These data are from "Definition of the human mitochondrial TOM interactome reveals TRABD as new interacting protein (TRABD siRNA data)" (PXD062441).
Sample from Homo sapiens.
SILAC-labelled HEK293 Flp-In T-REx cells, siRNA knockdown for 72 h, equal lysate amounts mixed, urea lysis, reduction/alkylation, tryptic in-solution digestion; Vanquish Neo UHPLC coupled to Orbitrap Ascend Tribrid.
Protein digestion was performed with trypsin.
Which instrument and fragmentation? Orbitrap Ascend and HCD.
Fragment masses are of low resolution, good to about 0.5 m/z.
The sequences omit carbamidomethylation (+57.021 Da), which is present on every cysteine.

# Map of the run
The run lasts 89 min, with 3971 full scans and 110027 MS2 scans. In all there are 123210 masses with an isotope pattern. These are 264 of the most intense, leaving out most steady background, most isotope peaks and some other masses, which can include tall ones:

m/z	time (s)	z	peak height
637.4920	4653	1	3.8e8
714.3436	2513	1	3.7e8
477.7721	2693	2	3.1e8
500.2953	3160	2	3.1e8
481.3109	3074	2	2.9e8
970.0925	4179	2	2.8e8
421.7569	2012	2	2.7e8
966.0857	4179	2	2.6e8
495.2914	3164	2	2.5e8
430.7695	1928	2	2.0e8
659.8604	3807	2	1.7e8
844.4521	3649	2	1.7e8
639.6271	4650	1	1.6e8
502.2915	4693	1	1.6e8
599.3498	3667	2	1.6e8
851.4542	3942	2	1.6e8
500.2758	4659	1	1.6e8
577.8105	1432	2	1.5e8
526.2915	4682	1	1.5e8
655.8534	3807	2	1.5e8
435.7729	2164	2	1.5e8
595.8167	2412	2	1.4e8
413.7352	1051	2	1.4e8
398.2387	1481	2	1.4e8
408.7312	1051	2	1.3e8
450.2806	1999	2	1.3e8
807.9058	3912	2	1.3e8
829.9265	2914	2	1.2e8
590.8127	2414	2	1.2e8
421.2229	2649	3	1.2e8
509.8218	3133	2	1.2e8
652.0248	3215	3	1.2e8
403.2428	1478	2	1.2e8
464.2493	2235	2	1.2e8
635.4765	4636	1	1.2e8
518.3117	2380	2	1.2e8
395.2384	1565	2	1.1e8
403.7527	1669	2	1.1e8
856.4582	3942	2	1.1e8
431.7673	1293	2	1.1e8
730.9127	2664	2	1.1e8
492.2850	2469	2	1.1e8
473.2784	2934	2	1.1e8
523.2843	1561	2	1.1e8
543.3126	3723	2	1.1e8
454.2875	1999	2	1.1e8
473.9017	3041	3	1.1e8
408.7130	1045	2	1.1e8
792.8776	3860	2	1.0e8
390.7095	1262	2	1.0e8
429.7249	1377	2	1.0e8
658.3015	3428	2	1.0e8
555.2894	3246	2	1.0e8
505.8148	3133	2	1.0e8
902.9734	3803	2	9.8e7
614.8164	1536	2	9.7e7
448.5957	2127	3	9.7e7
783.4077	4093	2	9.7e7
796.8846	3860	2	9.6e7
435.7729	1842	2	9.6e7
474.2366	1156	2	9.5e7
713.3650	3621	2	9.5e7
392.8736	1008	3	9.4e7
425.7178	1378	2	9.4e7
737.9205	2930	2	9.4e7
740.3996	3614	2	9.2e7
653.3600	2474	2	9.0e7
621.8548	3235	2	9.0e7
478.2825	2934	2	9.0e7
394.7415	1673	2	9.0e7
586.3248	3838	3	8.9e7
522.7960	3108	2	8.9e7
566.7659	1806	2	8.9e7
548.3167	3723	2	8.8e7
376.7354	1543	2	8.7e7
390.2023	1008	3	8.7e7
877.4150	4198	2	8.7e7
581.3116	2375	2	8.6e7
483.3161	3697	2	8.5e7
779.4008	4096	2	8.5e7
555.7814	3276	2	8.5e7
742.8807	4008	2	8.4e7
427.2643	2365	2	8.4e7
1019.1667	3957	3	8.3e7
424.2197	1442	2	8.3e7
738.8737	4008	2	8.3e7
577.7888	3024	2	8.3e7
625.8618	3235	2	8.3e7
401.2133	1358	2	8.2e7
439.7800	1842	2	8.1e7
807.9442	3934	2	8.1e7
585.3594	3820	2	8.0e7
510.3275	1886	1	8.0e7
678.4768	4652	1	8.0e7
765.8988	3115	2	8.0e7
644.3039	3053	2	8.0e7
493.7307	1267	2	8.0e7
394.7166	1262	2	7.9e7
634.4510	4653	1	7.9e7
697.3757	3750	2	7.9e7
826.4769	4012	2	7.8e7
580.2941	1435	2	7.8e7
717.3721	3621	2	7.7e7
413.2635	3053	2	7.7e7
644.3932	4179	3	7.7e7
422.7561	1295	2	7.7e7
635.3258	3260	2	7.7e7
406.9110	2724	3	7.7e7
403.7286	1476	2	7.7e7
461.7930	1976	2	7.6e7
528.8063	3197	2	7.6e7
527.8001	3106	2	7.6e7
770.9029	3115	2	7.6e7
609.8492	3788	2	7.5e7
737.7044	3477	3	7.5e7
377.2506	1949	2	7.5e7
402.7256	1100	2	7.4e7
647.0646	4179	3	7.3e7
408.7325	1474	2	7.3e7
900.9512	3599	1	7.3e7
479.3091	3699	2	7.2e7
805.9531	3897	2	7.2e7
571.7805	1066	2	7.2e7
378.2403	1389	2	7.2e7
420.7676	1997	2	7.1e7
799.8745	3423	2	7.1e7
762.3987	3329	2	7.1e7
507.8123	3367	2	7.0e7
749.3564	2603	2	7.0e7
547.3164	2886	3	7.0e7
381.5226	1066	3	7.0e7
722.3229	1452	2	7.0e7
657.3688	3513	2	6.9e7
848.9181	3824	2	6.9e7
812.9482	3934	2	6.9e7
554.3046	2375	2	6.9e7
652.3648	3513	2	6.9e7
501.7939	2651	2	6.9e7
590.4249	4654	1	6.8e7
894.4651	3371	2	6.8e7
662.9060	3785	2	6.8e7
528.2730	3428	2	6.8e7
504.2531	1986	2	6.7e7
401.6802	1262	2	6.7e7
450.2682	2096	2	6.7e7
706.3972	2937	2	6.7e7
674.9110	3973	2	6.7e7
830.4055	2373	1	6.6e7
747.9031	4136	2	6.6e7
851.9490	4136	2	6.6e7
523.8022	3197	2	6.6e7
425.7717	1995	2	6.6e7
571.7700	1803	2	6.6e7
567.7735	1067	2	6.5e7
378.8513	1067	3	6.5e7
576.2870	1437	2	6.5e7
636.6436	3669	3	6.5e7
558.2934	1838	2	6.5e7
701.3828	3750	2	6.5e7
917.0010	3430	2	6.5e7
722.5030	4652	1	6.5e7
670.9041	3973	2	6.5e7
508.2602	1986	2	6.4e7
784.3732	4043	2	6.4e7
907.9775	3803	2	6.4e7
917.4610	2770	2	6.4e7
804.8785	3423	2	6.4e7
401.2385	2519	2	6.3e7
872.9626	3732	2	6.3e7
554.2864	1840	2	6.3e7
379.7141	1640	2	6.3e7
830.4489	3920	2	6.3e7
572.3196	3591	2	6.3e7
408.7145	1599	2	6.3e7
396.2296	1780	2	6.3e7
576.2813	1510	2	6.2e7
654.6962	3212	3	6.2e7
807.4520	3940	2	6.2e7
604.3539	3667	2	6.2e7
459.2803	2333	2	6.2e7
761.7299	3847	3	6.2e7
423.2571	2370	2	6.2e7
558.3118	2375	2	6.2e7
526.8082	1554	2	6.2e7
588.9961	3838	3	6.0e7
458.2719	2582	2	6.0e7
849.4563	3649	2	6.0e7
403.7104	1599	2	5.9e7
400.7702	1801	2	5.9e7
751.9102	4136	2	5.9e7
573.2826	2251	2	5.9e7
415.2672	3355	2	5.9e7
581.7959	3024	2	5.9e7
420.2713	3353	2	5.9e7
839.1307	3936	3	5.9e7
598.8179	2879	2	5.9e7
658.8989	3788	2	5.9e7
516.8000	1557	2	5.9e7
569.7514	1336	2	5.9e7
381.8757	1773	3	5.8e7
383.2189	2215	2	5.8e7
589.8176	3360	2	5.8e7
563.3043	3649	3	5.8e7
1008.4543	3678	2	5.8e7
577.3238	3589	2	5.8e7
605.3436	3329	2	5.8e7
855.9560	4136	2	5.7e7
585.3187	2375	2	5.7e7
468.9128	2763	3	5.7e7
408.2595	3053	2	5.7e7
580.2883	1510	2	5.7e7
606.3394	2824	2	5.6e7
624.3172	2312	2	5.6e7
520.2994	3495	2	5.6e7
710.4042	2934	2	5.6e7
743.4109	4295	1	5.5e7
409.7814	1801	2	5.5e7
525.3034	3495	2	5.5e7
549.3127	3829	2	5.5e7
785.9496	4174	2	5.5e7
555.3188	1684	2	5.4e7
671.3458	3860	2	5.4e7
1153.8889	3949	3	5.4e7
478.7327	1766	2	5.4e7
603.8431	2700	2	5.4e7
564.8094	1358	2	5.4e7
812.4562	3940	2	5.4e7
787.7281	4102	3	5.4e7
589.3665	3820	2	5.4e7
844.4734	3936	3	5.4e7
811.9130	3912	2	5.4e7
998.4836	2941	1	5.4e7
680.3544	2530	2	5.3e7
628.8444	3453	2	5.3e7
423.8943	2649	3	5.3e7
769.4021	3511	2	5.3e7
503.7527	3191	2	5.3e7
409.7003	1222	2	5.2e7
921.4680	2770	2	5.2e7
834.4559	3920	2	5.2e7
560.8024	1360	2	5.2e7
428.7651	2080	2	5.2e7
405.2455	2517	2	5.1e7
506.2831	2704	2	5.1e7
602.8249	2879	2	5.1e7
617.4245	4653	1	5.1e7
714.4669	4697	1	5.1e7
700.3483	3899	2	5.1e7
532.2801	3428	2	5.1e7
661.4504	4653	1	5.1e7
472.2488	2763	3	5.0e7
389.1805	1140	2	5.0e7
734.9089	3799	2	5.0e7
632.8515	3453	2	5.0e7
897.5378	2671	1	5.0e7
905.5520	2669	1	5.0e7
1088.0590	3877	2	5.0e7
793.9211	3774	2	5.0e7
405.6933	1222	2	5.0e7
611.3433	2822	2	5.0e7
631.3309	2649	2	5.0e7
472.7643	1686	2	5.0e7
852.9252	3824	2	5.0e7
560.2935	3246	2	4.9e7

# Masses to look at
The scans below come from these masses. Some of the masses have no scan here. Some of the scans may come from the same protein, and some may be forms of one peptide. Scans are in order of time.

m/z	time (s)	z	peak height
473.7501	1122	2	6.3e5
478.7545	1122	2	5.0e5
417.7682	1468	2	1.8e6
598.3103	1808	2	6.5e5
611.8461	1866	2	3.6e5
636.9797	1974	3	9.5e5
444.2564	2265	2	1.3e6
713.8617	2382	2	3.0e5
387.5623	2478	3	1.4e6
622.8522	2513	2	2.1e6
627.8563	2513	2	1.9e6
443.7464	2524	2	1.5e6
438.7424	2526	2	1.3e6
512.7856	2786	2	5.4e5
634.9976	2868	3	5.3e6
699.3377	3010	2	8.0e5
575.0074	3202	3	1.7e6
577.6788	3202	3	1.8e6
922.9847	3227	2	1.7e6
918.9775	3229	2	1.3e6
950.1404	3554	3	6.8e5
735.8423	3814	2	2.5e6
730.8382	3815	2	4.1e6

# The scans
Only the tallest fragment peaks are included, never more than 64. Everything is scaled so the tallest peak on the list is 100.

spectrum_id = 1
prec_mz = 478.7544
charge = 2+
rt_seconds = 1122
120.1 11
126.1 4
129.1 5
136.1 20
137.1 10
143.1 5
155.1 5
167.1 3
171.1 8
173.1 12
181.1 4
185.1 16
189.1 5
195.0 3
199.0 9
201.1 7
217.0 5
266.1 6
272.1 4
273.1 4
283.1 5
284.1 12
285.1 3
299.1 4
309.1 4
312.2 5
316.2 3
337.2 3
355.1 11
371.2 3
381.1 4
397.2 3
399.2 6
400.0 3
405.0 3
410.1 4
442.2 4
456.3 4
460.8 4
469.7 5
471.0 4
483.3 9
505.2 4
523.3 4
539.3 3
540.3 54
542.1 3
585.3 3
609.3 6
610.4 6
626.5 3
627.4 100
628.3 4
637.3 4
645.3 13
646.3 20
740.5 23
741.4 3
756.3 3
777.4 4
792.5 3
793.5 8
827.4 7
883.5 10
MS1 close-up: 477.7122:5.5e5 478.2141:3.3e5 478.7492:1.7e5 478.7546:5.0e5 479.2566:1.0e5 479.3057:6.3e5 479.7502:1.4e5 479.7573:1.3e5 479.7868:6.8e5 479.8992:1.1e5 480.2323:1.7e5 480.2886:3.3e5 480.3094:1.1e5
Proposed sequence: ESLSGQAVR(+10.01)
Conf.: high
Alternative assignments: nothing close
Protein: Putative cytochrome b-c1 complex subunit Rieske-like protein 1 (UQCRFS1P1, P0C7P4) (or a close relative)
Annotation:
627.4 → y6
540.3 → y5
740.5 → y7
185.1 → y1
645.3 → a7
284.1 → y2
355.1 → y3
199.0 → b2-H2O
483.3 → y4
827.4 → y8
609.3 → y6-H2O
399.2 → b4-H2O
312.2 → b3-H2O
189.1 → a2
217.0 → b2
628.3 → y6 M+1
456.3 → b5-H2O
523.3 → y5-NH3
167.1 → y1-H2O
585.3 → b6-NH3
741.4 → y7 M+1

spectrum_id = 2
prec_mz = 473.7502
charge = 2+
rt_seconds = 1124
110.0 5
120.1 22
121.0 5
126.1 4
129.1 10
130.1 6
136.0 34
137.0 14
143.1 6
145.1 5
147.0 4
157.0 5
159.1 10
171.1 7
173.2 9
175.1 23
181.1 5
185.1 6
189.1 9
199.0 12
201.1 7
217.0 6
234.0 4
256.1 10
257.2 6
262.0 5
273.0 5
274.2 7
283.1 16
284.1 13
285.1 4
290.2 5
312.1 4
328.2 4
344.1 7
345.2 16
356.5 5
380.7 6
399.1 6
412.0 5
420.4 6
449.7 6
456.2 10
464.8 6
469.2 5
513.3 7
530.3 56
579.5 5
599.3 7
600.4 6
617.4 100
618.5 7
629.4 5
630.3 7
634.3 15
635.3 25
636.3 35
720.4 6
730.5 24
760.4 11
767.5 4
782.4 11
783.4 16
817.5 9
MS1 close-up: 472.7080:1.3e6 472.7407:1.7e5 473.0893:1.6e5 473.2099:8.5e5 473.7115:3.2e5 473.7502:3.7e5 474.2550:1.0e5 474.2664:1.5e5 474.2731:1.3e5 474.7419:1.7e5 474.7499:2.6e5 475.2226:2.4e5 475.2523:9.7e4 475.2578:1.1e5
Against scan 1, this peptide measures about 10.01 Da lighter. The peaks in common include that scan's b2. Shifted by that mass: scan 1's y1 to 175.1, y2 to 274.2, y3 to 345.2, y5 to 530.3, y6 to 617.4.
Proposed sequence: ESLSGQAVR
Conf.: high
Alternative assignments: nothing close
Protein: Putative cytochrome b-c1 complex subunit Rieske-like protein 1 (UQCRFS1P1, P0C7P4) (or a close relative)
Annotation:
617.4 → y6
530.3 → y5
730.5 → y7
175.1 → y1
345.2 → y3
199.0 → b2-H2O
456.2 → b5-H2O
256.1 → y2-H2O
817.5 → y8
189.1 → a2
274.2 → y2
599.3 → y6-H2O
618.5 → y6 M+1
513.3 → y5-NH3
399.1 → b4-H2O
464.8 → precursor-H2O++
217.0 → b2
312.1 → b3-H2O
328.2 → y3-NH3

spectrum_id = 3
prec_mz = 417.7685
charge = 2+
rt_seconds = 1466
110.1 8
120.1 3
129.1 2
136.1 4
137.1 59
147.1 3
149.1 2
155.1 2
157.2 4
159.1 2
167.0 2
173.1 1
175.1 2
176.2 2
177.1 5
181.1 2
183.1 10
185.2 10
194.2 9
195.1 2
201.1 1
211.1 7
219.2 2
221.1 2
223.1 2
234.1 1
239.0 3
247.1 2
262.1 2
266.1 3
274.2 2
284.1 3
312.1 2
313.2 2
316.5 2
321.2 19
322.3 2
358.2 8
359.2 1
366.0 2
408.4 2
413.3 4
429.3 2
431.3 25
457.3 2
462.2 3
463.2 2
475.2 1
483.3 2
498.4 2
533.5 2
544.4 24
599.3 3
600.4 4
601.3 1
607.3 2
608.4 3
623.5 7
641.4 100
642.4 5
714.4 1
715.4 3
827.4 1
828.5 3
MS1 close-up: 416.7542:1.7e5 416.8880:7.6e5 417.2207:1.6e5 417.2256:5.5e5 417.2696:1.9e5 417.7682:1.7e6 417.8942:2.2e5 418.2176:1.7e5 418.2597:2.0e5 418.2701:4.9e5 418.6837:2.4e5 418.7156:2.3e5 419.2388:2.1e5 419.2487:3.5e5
Proposed sequence: GK(+8.01)PLFVR(+10.01)
Conf.: high
Alternative assignments: nothing close
Protein: Putative cytochrome b-c1 complex subunit Rieske-like protein 1 (UQCRFS1P1, P0C7P4) (or a close relative)
Annotation:
641.4 → y5
431.3 → y3
544.4 → y4
321.2 → y5++
185.2 → y1
194.2 → b2
623.5 → y5-H2O
642.4 → y5 M+1
177.1 → b2-NH3
413.3 → y3-H2O
120.1 → immonium F
284.1 → y2
266.1 → y2-H2O

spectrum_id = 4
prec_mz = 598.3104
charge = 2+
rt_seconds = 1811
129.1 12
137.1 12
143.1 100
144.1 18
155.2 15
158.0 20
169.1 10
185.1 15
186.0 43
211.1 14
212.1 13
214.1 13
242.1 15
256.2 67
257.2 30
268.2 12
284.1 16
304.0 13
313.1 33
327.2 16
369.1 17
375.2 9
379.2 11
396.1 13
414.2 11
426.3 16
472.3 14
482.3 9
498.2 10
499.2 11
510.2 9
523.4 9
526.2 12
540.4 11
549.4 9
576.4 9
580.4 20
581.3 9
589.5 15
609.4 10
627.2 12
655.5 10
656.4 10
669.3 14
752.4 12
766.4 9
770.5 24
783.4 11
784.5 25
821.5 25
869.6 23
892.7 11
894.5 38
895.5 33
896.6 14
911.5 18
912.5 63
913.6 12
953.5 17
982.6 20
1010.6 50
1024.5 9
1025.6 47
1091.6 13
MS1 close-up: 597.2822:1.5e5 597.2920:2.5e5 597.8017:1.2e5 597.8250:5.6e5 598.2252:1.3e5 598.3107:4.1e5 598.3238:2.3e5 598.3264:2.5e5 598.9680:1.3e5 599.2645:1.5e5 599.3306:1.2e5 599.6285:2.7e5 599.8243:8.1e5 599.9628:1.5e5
Proposed sequence: NAGGGGLENALSK(+8.01)
Conf.: high
Alternative assignments: nothing close
Protein: Immunity-related GTPase family Q protein (IRGQ, Q8WZA9)
Annotation:
1010.6 → y11
186.0 → b2
821.5 → y8-H2O
770.5 → b9
158.0 → a2
953.5 → y10
426.3 → y4
155.2 → y1
589.5 → precursor-H2O++
242.1 → y2
896.6 → y9
669.3 → y6
396.1 → b6-H2O
137.1 → y1-H2O
752.4 → b9-H2O
414.2 → b6
540.4 → y5
169.1 → b2-NH3
1024.5 → b12-NH3
510.2 → b7-NH3

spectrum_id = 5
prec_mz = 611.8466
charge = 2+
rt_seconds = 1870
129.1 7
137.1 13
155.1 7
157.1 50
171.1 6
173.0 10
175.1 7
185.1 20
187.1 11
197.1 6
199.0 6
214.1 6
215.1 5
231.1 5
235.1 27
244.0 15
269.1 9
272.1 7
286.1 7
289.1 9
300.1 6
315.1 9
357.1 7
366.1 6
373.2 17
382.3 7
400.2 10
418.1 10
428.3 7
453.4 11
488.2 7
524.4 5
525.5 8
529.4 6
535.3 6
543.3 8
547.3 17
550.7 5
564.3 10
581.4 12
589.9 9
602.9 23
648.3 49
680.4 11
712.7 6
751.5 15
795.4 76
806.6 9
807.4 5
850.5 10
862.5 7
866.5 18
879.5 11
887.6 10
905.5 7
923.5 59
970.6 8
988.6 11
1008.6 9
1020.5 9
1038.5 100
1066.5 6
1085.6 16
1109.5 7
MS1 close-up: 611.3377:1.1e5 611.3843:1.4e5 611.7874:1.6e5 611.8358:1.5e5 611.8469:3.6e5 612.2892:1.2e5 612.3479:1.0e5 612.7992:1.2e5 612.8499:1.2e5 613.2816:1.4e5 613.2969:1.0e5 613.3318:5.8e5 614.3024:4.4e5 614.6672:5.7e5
Proposed sequence: LTEQAVQAINK(+8.01)
Conf.: high
Alternative assignments: nothing close
Protein: Serine/threonine-protein phosphatase CPPED1 (CPPED1, Q9BRF8)
Annotation:
602.9 → precursor-H2O++
751.5 → y7
137.1 → y1-H2O
581.4 → y5
680.4 → y6
453.4 → y4
187.1 → a2
879.5 → y8
564.3 → y5-NH3
1008.6 → y9
269.1 → y2
543.3 → b5
155.1 → y1
1109.5 → y10
862.5 → y8-NH3
382.3 → y3
197.1 → b2-H2O

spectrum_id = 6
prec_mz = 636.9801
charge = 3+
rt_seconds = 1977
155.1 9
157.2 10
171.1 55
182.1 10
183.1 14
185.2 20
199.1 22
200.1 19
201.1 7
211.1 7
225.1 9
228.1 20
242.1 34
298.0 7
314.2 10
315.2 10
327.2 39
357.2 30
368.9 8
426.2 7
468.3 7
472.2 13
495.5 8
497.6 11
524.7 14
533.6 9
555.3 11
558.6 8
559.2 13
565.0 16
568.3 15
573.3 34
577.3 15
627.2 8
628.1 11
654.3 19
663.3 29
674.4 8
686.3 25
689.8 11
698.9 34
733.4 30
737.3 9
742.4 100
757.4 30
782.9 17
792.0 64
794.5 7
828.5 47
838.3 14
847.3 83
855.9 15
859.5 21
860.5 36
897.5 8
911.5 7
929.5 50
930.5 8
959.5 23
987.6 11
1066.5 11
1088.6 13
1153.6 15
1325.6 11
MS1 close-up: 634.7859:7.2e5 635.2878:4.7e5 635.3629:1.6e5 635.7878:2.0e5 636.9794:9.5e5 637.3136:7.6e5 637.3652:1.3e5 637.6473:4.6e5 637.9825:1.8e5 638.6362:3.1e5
Proposed sequence: VVQVSAGDSHTAALTDDGR(+10.01)
Conf.: high
Alternative assignments: nothing close
Protein: Regulator of chromosome condensation (RCC1, P18754)
Annotation:
742.4 → y15++
792.0 → y16++
171.1 → a2
929.5 → y9
828.5 → y8
327.2 → b3
698.9 → y14++
242.1 → y2
573.3 → y5
357.2 → y3
733.4 → y15-H2O++
757.4 → y7
663.3 → y13++
686.3 → y6
199.1 → b2
185.2 → y1
654.3 → y13-H2O++
782.9 → y16-H2O++
855.9 → y17++
1153.6 → y11
472.2 → y4
689.8 → y14-H2O++
1325.6 → y13
555.3 → y5-H2O
1066.5 → y10
533.6 → y10++
225.1 → y2-NH3
930.5 → y9 M+1
911.5 → y9-H2O
426.2 → b4

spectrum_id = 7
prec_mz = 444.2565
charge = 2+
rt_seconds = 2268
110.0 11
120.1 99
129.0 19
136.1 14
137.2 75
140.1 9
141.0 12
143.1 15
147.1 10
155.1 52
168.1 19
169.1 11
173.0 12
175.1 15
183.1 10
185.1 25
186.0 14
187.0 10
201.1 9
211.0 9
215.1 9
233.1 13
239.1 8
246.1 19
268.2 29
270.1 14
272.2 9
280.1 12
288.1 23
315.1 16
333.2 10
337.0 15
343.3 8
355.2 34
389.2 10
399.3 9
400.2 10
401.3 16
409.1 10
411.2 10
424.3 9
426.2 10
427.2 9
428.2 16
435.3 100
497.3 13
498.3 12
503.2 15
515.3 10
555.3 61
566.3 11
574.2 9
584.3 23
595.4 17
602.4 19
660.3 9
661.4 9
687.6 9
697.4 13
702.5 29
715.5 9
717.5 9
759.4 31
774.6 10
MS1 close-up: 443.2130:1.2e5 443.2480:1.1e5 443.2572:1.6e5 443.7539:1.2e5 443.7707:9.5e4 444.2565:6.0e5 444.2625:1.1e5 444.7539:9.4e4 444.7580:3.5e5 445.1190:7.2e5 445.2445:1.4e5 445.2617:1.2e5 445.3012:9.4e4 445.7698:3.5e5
Proposed sequence: QGFISSLK(+8.01)
Conf.: high
Alternative assignments: nothing close
Protein: SEC23-interacting protein (SEC23IP, Q9Y6Y8)
Annotation:
435.3 → precursor-H2O++
120.1 → immonium F
137.2 → y1-H2O
555.3 → y5
155.1 → y1
355.2 → y3
759.4 → y7
702.5 → y6
268.2 → y2
168.1 → b2-H2O
315.1 → b3-H2O
428.2 → b4-H2O
186.0 → b2
333.2 → b3

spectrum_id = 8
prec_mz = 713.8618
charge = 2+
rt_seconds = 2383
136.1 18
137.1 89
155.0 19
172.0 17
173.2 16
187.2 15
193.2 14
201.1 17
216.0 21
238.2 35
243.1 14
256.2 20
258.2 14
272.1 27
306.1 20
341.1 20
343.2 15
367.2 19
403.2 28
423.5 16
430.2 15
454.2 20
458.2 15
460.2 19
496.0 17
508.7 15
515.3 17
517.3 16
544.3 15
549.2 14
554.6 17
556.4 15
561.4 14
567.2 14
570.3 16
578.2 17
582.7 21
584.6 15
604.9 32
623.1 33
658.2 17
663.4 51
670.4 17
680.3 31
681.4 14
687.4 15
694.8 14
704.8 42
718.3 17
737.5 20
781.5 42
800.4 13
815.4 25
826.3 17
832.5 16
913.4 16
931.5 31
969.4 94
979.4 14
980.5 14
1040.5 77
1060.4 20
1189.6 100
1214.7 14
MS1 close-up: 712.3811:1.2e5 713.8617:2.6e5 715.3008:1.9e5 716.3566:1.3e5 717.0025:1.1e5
Proposed sequence: TK(+8.01)EEVNEWFTK(+8.01)
Conf.: high
Alternative assignments: nothing close
Protein: mRNA turnover protein 4 homolog (MRTO4, Q9UKD2)
Annotation:
1189.6 → y9
137.1 → y1-H2O
663.4 → y10++
704.8 → precursor-H2O++
238.2 → b2
931.5 → y7
403.2 → y3
256.2 → y2
1060.4 → y8
367.2 → b3
155.0 → y1
718.3 → y5
832.5 → y6

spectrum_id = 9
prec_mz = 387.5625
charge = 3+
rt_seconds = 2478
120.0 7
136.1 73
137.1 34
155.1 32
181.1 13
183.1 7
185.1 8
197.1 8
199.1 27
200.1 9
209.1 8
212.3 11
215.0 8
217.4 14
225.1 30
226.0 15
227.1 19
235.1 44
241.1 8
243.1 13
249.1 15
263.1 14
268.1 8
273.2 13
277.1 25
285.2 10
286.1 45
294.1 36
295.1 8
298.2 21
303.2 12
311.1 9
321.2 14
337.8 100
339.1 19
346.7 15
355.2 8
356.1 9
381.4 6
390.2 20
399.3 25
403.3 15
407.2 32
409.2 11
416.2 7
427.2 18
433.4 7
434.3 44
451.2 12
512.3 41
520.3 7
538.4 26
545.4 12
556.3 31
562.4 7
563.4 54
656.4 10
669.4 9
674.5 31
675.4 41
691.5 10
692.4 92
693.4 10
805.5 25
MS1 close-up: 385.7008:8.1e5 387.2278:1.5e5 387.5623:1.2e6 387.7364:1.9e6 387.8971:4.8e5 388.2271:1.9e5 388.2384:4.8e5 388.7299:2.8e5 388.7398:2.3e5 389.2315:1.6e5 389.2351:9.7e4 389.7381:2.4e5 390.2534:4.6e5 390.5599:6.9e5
Proposed sequence: QNLIEELR(+10.01)K(+8.01)
Conf.: high
Alternative assignments: nothing close
Protein: mRNA turnover protein 4 homolog (MRTO4, Q9UKD2)
Annotation:
692.4 → y5
563.4 → y4
434.3 → y3
235.1 → b4++
155.1 → y1
225.1 → b2-H2O
805.5 → y6
346.7 → y5++
403.3 → y6++
321.2 → y2
243.1 → b2
303.2 → y2-H2O
693.4 → y5 M+1
356.1 → b3
215.0 → a2
355.2 → b6-H2O++

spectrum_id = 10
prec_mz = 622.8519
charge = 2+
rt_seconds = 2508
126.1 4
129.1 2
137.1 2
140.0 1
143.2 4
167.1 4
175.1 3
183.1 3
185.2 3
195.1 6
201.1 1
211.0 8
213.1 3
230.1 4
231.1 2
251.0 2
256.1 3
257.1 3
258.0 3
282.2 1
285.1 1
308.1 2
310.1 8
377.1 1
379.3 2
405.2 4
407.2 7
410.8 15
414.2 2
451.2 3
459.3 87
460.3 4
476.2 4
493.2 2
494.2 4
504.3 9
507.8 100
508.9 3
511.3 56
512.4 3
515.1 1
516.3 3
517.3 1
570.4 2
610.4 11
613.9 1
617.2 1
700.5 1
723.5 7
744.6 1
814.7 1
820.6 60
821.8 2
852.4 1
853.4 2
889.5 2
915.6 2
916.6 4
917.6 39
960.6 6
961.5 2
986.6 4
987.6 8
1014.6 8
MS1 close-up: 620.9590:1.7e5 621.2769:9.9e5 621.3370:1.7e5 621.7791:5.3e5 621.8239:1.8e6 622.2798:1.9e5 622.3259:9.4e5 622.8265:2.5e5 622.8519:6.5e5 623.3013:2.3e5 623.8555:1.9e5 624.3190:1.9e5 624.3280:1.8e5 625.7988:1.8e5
Proposed sequence: ETPPPLVPPAAR
Conf.: high
Alternative assignments: nothing close
Protein: Methylosome protein WDR77 (WDR77, Q9BQA1)
Annotation:
507.8 → y10++
459.3 → y9++
820.6 → y8
511.3 → y5
917.6 → y9
410.8 → y8++
610.4 → y6
504.3 → b5-H2O
1014.6 → y10
310.1 → b3-H2O
407.2 → b4-H2O
723.5 → y7
512.4 → y5 M+1
175.1 → y1
213.1 → b2-H2O
414.2 → y4
231.1 → b2
821.8 → y8 M+1

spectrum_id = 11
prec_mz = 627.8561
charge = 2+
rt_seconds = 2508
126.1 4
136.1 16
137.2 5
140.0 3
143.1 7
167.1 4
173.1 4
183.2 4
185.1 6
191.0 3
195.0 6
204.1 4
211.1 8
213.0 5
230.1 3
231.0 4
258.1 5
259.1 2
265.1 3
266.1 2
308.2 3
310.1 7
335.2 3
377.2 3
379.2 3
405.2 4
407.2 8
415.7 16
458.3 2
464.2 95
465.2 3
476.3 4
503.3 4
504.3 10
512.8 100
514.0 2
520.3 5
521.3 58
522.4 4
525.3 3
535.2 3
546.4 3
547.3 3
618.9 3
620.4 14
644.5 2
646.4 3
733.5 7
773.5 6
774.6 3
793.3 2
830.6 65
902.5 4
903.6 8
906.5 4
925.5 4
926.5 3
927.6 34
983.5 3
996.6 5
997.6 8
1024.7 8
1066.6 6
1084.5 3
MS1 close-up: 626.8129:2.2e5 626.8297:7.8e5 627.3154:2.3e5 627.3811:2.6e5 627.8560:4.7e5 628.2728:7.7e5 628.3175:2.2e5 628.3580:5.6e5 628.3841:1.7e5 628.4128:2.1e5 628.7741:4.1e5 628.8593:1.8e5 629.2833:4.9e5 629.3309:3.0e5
Relative to scan 10, this peptide measures about 10.01 Da heavier. The peaks in common include scan 10's b2. Moved by the same mass: scan 10's y1 to 185.1, y5 to 521.3, y6 to 620.4, y7 to 733.5, y8 to 830.6.
Proposed sequence: ETPPPLVPPAAR(+10.01)
Conf.: high
Alternative assignments: nothing close
Protein: Methylosome protein WDR77 (WDR77, Q9BQA1)
Annotation:
512.8 → y10++
464.2 → y9++
830.6 → y8
521.3 → y5
927.6 → y9
415.7 → y8++
620.4 → y6
504.3 → b5-H2O or y5-NH3
1024.7 → y10
733.5 → y7
185.1 → y1
213.0 → b2-H2O
167.1 → y1-H2O
231.0 → b2
618.9 → precursor-H2O++

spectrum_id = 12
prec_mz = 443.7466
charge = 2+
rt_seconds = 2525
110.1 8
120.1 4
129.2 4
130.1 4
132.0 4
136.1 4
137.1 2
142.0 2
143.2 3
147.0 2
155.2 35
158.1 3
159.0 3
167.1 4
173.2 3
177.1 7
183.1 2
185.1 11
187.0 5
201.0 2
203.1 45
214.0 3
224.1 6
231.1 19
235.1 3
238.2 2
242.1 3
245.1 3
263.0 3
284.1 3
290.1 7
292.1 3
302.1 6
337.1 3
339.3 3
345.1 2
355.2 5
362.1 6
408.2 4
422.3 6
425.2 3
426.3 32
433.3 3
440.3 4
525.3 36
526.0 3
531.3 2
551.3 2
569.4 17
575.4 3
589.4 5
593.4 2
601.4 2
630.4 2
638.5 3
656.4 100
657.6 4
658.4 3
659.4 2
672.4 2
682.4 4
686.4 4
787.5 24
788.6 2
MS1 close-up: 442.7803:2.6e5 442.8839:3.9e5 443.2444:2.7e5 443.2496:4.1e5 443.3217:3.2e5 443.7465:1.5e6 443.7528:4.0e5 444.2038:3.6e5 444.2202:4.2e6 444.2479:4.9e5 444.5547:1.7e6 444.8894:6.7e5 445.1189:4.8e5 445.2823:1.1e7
Proposed sequence: VMMVALGR(+10.01)
Conf.: high
Alternative assignments: nothing close
Protein: mRNA turnover protein 4 homolog (MRTO4, Q9UKD2)
Annotation:
656.4 → y6
203.1 → a2
525.3 → y5
426.3 → y4
787.5 → y7
231.1 → b2
185.1 → y1
224.1 → y2-H2O
362.1 → b3
355.2 → y3
167.1 → y1-H2O
657.6 → y6 M+1
242.1 → y2
788.6 → y7 M+1

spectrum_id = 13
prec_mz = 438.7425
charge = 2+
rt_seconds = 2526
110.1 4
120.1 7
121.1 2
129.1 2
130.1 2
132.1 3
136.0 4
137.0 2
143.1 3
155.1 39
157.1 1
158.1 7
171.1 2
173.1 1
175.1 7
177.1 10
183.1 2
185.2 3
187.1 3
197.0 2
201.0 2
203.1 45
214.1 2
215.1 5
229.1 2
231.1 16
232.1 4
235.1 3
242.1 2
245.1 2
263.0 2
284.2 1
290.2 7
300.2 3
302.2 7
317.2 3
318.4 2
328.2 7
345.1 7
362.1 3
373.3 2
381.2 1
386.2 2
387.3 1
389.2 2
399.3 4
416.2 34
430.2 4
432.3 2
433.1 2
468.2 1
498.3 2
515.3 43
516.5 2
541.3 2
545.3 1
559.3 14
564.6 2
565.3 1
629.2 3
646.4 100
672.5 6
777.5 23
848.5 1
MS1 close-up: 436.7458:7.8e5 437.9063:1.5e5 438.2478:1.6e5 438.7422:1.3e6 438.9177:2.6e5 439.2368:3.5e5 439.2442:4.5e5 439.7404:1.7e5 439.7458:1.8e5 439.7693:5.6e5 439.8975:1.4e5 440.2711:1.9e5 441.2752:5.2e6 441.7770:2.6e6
Compared with scan 12, this peptide measures about 10.01 Da lighter. Shared peaks include scan 12's b2 and b3. Shifted by that mass: that scan's y1 to 175.1, y2 to 232.1, y4 to 416.2, y5 to 515.3, y6 to 646.4.
Proposed sequence: VMMVALGR
Conf.: high
Alternative assignments: nothing close
Protein: mRNA turnover protein 4 homolog (MRTO4, Q9UKD2)
Annotation:
646.4 → y6
203.1 → a2
515.3 → y5
416.2 → y4
777.5 → y7
231.1 → b2
175.1 → y1
158.1 → y1-NH3
328.2 → y3-NH3
215.1 → y2-NH3
232.1 → y2
399.3 → y4-NH3
362.1 → b3
498.3 → y5-NH3
516.5 → y5 M+1

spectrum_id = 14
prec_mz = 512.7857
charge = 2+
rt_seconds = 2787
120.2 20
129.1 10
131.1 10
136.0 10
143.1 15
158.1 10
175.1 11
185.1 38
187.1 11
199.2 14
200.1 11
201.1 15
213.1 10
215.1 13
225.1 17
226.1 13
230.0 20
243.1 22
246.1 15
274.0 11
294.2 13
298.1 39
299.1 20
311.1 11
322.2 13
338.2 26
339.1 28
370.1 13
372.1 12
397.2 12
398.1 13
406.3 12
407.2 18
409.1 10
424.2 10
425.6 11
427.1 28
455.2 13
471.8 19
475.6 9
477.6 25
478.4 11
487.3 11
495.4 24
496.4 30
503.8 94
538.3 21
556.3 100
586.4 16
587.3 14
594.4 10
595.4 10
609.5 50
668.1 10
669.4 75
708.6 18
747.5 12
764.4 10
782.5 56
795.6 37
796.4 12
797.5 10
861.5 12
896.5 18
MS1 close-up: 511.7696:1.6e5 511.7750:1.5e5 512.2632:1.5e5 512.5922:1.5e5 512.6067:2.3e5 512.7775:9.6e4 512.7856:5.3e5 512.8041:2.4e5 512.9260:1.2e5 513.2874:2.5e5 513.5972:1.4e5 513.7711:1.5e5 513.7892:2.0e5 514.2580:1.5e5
Against scan 9, this peptide measures about 136.11 Da lighter. Shared peaks include that scan's b2. Moved by the same mass: scan 9's y2 to 185.1 (y1 here), y3 to 298.1 (y2 here), y4 to 427.1 (y3 here), y5 to 556.3 (y4 here), y6 to 669.4 (y5 here).
Proposed sequence: QNLIEELR(+10.01)
Conf.: high
Alternative assignments: nothing close
Protein: mRNA turnover protein 4 homolog (MRTO4, Q9UKD2)
Annotation:
556.3 → y4
503.8 → precursor-H2O++
669.4 → y5
782.5 → y6
298.1 → y2
185.1 → y1
427.1 → y3
339.1 → b3-NH3
338.2 → b3-H2O
243.1 → b2
538.3 → y4-H2O
896.5 → y7
225.1 → b2-H2O
215.1 → a2

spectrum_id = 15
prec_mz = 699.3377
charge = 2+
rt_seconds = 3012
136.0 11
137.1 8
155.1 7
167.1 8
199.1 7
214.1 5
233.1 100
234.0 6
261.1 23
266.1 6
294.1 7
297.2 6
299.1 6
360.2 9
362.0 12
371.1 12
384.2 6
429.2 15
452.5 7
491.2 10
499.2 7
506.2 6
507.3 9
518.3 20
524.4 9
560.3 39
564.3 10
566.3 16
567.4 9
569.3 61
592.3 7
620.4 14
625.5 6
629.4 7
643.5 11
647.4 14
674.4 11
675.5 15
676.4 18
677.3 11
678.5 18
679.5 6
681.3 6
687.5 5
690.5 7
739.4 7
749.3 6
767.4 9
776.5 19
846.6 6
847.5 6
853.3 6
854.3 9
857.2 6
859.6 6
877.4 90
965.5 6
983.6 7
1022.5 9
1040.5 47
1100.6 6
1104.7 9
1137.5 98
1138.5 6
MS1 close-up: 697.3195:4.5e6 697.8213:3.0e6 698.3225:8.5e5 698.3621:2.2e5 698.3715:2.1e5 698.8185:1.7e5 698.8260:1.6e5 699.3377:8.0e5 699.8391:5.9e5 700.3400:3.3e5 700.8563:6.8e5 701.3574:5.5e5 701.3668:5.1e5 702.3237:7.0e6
Proposed sequence: FIPYTEEFSEK(+8.01)
Conf.: high
Alternative assignments: nothing close
Protein: SEC23-interacting protein (SEC23IP, Q9Y6Y8)
Annotation:
233.1 → a2
1137.5 → y9
877.4 → y7
569.3 → y9++
1040.5 → y8
560.3 → y9-H2O++
261.1 → b2
518.3 → y4
776.5 → y6
647.4 → y5
371.1 → y3
136.0 → immonium Y
1022.5 → y8-H2O
690.5 → precursor-H2O++
155.1 → y1
629.4 → y5-H2O
266.1 → y2-H2O
1138.5 → y9 M+1

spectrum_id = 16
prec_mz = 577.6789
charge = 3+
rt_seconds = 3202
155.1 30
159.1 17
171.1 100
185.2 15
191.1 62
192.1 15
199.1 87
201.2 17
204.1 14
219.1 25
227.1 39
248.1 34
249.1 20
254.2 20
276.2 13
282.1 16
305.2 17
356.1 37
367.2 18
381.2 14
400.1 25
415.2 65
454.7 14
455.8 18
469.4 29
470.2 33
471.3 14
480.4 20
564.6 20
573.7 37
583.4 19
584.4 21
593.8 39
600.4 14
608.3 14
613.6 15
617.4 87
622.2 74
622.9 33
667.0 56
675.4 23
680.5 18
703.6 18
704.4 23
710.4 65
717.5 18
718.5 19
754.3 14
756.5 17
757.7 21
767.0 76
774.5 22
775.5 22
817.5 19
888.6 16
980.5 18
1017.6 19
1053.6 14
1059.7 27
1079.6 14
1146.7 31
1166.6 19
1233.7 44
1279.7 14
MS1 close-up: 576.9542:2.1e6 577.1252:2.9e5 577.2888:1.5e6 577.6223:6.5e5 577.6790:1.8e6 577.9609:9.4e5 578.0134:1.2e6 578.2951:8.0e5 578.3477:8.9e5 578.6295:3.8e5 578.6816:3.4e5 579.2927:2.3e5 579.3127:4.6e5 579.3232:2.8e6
Proposed sequence: VVLSVSSGGQHTVLLVK(+8.01)
Conf.: high
Alternative assignments: nothing close
Protein: Regulator of chromosome condensation (RCC1, P18754)
Annotation:
171.1 → a2
199.1 → b2
617.4 → y12++
767.0 → y15++
710.4 → y14++
667.0 → y13++
1233.7 → y12
573.7 → y11++
1146.7 → y11
155.1 → y1
1059.7 → y10
254.2 → y2
480.4 → y4
817.5 → y7
680.5 → y6
367.2 → y3
381.2 → b4-H2O
608.3 → y12-H2O++

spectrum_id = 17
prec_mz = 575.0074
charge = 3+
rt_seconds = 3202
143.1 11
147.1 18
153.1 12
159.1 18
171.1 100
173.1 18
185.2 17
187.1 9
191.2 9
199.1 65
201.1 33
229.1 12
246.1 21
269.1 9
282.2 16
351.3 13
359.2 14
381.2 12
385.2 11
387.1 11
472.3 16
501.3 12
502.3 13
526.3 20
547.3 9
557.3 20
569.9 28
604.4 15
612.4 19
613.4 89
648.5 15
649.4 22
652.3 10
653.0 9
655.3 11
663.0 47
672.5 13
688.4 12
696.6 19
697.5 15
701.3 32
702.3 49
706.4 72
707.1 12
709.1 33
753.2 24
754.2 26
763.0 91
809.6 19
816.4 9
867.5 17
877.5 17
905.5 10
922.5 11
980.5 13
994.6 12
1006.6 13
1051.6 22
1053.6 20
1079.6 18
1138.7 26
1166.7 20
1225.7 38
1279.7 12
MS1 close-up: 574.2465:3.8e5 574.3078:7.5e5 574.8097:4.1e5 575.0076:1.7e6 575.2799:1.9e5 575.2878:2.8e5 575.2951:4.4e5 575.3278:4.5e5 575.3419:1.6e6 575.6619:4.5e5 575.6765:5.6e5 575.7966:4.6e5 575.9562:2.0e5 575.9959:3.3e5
Compared with scan 16, this peptide measures about 8.01 Da lighter. The peaks in common include that scan's b2. Moved by the same mass: that scan's y1 to 147.1, y2 to 246.1, y3 to 359.2, y4 to 472.3, y6 to 672.5.
Proposed sequence: VVLSVSSGGQHTVLLVK
Conf.: high
Alternative assignments: nothing close
Protein: Regulator of chromosome condensation (RCC1, P18754)
Annotation:
171.1 → a2
763.0 → y15++
613.4 → y12++
706.4 → y14++
199.1 → b2
663.0 → y13++
1225.7 → y12
569.9 → y11++
1138.7 → y11
1051.6 → y10 or b11
246.1 → y2
526.3 → y10++ or b11++
809.6 → y7
147.1 → y1
472.3 → y4
359.2 → y3
672.5 → y6
381.2 → b4-H2O
994.6 → y9

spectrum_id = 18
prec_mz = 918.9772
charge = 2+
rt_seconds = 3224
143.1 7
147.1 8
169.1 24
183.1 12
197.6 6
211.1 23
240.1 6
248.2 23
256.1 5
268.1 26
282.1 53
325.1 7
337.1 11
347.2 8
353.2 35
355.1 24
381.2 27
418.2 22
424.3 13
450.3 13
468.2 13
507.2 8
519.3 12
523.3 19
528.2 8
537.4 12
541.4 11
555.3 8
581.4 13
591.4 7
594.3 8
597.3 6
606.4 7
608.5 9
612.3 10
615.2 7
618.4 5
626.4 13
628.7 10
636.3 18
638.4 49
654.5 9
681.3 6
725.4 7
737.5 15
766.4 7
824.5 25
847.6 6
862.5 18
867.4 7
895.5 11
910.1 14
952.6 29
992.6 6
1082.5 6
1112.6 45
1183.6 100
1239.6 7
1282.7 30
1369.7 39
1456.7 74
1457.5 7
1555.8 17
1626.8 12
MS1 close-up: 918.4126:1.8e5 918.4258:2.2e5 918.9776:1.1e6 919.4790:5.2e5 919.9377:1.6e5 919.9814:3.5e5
Proposed sequence: LPAVSSVACGASVGYAVTK
Conf.: high
Alternative assignments: nothing close
Protein: Regulator of chromosome condensation (RCC1, P18754)
Annotation:
1183.6 → y12
1456.7 → y15
282.1 → b3
638.4 → y6
1112.6 → y11
1369.7 → y14
353.2 → a4
1282.7 → y13
952.6 → y10
381.2 → b4
824.5 → y8
248.2 → y2
211.1 → b2
418.2 → y4
862.5 → y18++
636.3 → b7-H2O
1555.8 → y16
737.5 → y7
910.1 → precursor-H2O++
626.4 → a7
450.3 → b5-H2O
581.4 → y5
468.2 → b5
1626.8 → y17
183.1 → a2
537.4 → b6-H2O
895.5 → y9
654.5 → b7
347.2 → y3
555.3 → b6
147.1 → y1
1239.6 → b14-NH3
867.4 → b9-H2O
1457.5 → y15 M+1
725.4 → b8
1082.5 → b12-H2O

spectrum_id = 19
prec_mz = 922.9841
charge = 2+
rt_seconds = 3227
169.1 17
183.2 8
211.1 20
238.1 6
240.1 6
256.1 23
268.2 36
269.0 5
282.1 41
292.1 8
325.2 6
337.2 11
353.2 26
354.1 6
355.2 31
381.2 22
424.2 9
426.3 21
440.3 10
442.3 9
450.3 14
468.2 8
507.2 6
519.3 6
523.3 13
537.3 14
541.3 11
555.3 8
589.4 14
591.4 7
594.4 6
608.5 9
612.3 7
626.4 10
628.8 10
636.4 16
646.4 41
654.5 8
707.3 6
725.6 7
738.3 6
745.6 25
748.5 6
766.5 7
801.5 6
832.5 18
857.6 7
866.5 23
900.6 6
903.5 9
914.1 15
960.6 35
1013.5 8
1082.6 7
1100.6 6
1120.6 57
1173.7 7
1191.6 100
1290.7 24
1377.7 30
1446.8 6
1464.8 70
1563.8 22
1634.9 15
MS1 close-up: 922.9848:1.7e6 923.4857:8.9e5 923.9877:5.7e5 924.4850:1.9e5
Compared with scan 18, the neutral mass is about 8.01 Da heavier. Recurring here: scan 18's b2, b3, b4, b5, b6, b7 and b8. Shifted by that mass: scan 18's y2 to 256.1, y3 to 355.2, y4 to 426.3, y5 to 589.4, y6 to 646.4.
Proposed sequence: LPAVSSVACGASVGYAVTK(+8.01)
Conf.: high
Alternative assignments: nothing close
Protein: Regulator of chromosome condensation (RCC1, P18754)
Annotation:
1191.6 → y12
1464.8 → y15
1120.6 → y11
282.1 → b3
646.4 → y6
960.6 → y10
355.2 → y3
1377.7 → y14
353.2 → a4
745.6 → y7
1290.7 → y13
866.5 → y18++
256.1 → y2
1563.8 → y16
381.2 → b4
426.3 → y4
211.1 → b2
832.5 → y8
636.4 → b7-H2O
914.1 → precursor-H2O++
1634.9 → y17
589.4 → y5
450.3 → b5-H2O
537.3 → b6-H2O
337.2 → y3-H2O
440.3 → a5
626.4 → a7
903.5 → y9
183.2 → a2
468.2 → b5
1013.5 → b11
555.3 → b6
654.5 → b7
1082.6 → b12-H2O
1173.7 → y12-H2O
725.6 → b8
1446.8 → y15-H2O
238.1 → y2-H2O
707.3 → b8-H2O
1100.6 → b12

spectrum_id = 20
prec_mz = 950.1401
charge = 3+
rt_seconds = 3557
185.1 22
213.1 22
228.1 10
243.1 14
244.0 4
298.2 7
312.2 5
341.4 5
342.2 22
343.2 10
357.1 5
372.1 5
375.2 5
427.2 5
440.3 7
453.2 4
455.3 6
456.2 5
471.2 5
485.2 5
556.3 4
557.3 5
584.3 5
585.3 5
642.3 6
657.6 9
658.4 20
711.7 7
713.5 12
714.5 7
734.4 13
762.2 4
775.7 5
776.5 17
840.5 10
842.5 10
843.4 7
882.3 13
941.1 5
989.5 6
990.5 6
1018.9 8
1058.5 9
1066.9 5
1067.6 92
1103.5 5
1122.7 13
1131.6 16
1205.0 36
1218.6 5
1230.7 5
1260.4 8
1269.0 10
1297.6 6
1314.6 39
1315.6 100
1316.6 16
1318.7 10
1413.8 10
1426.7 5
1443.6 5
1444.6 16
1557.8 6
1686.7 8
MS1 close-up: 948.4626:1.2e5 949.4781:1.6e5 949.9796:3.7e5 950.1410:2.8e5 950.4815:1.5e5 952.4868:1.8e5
Proposed sequence: VIVQFQPSSVPDEWGTTQDGQTR(+10.01)PR(+10.01)
Conf.: fairly high
Alternative assignments: nothing close
Protein: SEC23-interacting protein (SEC23IP, Q9Y6Y8)
Annotation:
1067.6 → y19++
1205.0 → y21++
213.1 → b2
185.1 → y1
776.5 → y13++
1131.6 → y20++
734.4 → y6
1122.7 → y20-H2O++
882.3 → y15++
1269.0 → y22++
1318.7 → y23++
1058.5 → b19++ or y19-H2O++
1018.9 → y18++
440.3 → b4
711.7 → y12++
1297.6 → b12
1218.6 → y11-H2O
312.2 → b3
1426.7 → b13

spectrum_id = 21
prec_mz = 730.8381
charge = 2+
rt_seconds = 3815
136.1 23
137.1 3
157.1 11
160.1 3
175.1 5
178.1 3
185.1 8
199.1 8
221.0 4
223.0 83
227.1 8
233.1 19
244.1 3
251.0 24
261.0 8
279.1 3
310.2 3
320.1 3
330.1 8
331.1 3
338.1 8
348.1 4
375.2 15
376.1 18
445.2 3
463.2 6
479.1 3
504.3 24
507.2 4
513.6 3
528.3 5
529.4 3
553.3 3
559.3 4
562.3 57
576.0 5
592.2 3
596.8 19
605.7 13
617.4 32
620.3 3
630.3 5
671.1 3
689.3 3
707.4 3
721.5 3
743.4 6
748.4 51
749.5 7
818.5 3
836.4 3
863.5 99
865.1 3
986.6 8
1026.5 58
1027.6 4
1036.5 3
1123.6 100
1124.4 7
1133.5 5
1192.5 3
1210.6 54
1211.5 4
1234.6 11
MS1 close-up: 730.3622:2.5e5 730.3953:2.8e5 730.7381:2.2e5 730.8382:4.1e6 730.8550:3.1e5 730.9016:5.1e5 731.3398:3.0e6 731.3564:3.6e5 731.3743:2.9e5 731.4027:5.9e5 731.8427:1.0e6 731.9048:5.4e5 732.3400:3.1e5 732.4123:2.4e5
Proposed sequence: SYSPYDMLESIR
Conf.: high
Alternative assignments: nothing close
Protein: Annexin A2 (ANXA2, P07355) (or a close relative)
Annotation:
1123.6 → y9
863.5 → y7
223.0 → a2
1026.5 → y8
562.3 → y9++
1210.6 → y10
748.4 → y6
617.4 → y5
251.0 → b2
504.3 → y4
136.1 → immonium Y
596.8 → y10-H2O++
233.1 → b2-H2O
375.2 → y3
605.7 → y10++
157.1 → y1-H2O
338.1 → b3
749.5 → y6 M+1
1124.4 → y9 M+1
175.1 → y1
1211.5 → y10 M+1
1027.6 → y8 M+1
1192.5 → y10-H2O
320.1 → b3-H2O
310.2 → a3

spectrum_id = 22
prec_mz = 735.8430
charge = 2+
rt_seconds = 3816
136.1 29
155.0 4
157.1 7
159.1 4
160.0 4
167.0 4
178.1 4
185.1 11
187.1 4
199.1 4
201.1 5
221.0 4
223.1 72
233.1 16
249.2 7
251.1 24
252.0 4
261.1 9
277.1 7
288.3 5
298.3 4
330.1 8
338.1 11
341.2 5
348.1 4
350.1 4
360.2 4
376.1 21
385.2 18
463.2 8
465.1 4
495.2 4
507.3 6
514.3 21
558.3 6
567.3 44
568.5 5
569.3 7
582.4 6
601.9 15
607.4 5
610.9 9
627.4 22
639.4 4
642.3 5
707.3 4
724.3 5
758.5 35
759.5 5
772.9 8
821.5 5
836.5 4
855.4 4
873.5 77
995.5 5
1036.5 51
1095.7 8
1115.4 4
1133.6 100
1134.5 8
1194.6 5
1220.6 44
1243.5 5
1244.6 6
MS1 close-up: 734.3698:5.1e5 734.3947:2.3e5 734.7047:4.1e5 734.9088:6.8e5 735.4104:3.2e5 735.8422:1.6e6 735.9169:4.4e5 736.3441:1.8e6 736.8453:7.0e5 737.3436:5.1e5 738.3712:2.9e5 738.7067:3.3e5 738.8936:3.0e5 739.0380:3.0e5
Against scan 21, this peptide measures about 10.01 Da heavier. The peaks in common include that scan's b2 and b3. Moved by the same mass: that scan's y1 to 185.1, y3 to 385.2, y4 to 514.3, y5 to 627.4, y6 to 758.5.
Proposed sequence: SYSPYDMLESIR(+10.01)
Conf.: high
Alternative assignments: nothing close
Protein: Annexin A2 (ANXA2, P07355) (or a close relative)
Annotation:
1133.6 → y9
873.5 → y7
223.1 → a2
1036.5 → y8
1220.6 → y10
567.3 → y9++
758.5 → y6
136.1 → immonium Y
251.1 → b2
627.4 → y5
514.3 → y4
385.2 → y3
233.1 → b2-H2O
601.9 → y10-H2O++
185.1 → y1
338.1 → b3
610.9 → y10++
1134.5 → y9 M+1
759.5 → y6 M+1
855.4 → y7-H2O
298.3 → y2
167.0 → y1-H2O

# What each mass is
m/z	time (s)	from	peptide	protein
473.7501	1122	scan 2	ESLSGQAVR	UQCRFS1P1 (or a close relative)
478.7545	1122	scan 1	ESLSGQAVR(+10.01)	UQCRFS1P1 (or a close relative)
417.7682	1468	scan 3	GK(+8.01)PLFVR(+10.01)	UQCRFS1P1 (or a close relative)
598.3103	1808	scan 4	NAGGGGLENALSK(+8.01)	IRGQ
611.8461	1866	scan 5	LTEQAVQAINK(+8.01)	CPPED1
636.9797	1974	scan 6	VVQVSAGDSHTAALTDDGR(+10.01)	RCC1
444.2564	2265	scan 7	QGFISSLK(+8.01)	SEC23IP
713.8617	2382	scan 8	TK(+8.01)EEVNEWFTK(+8.01)	MRTO4
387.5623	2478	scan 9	QNLIEELR(+10.01)K(+8.01)	MRTO4
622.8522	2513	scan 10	ETPPPLVPPAAR	WDR77
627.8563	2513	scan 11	ETPPPLVPPAAR(+10.01)	WDR77
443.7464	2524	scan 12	VMMVALGR(+10.01)	MRTO4
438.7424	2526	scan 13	VMMVALGR	MRTO4
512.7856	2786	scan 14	QNLIEELR(+10.01)	MRTO4
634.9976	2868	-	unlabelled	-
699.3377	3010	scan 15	FIPYTEEFSEK(+8.01)	SEC23IP
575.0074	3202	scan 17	VVLSVSSGGQHTVLLVK	RCC1
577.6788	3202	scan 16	VVLSVSSGGQHTVLLVK(+8.01)	RCC1
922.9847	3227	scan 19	LPAVSSVACGASVGYAVTK(+8.01)	RCC1
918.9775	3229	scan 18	LPAVSSVACGASVGYAVTK	RCC1
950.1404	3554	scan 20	VIVQFQPSSVPDEWGTTQDGQTR(+10.01)PR(+10.01)	SEC23IP
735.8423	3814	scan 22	SYSPYDMLESIR(+10.01)	ANXA2 (or a close relative)
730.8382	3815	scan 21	SYSPYDMLESIR	ANXA2 (or a close relative)

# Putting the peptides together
- Scans 1, 2 and 3: 2 peptides of Putative cytochrome b-c1 complex subunit Rieske-like protein 1 (UQCRFS1P1, P0C7P4). These scans cover residues 62-70 and 180-186 of its 283 residues. Each could also come from a close relative.
- Scans 6, 16, 17, 18 and 19: 3 peptides of Regulator of chromosome condensation (RCC1, P18754). These scans cover residues 121-139, 344-362 and 400-416 of its 421 residues.
- Scans 7, 15 and 20: 3 peptides of SEC23-interacting protein (SEC23IP, Q9Y6Y8). These scans cover residues 355-365, 398-422 and 872-879 of its 1000 residues.
- Scans 8, 9, 12, 13 and 14: 4 peptides of mRNA turnover protein 4 homolog (MRTO4, Q9UKD2). These scans cover residues 24-32, 72-79 and 108-118 of its 239 residues.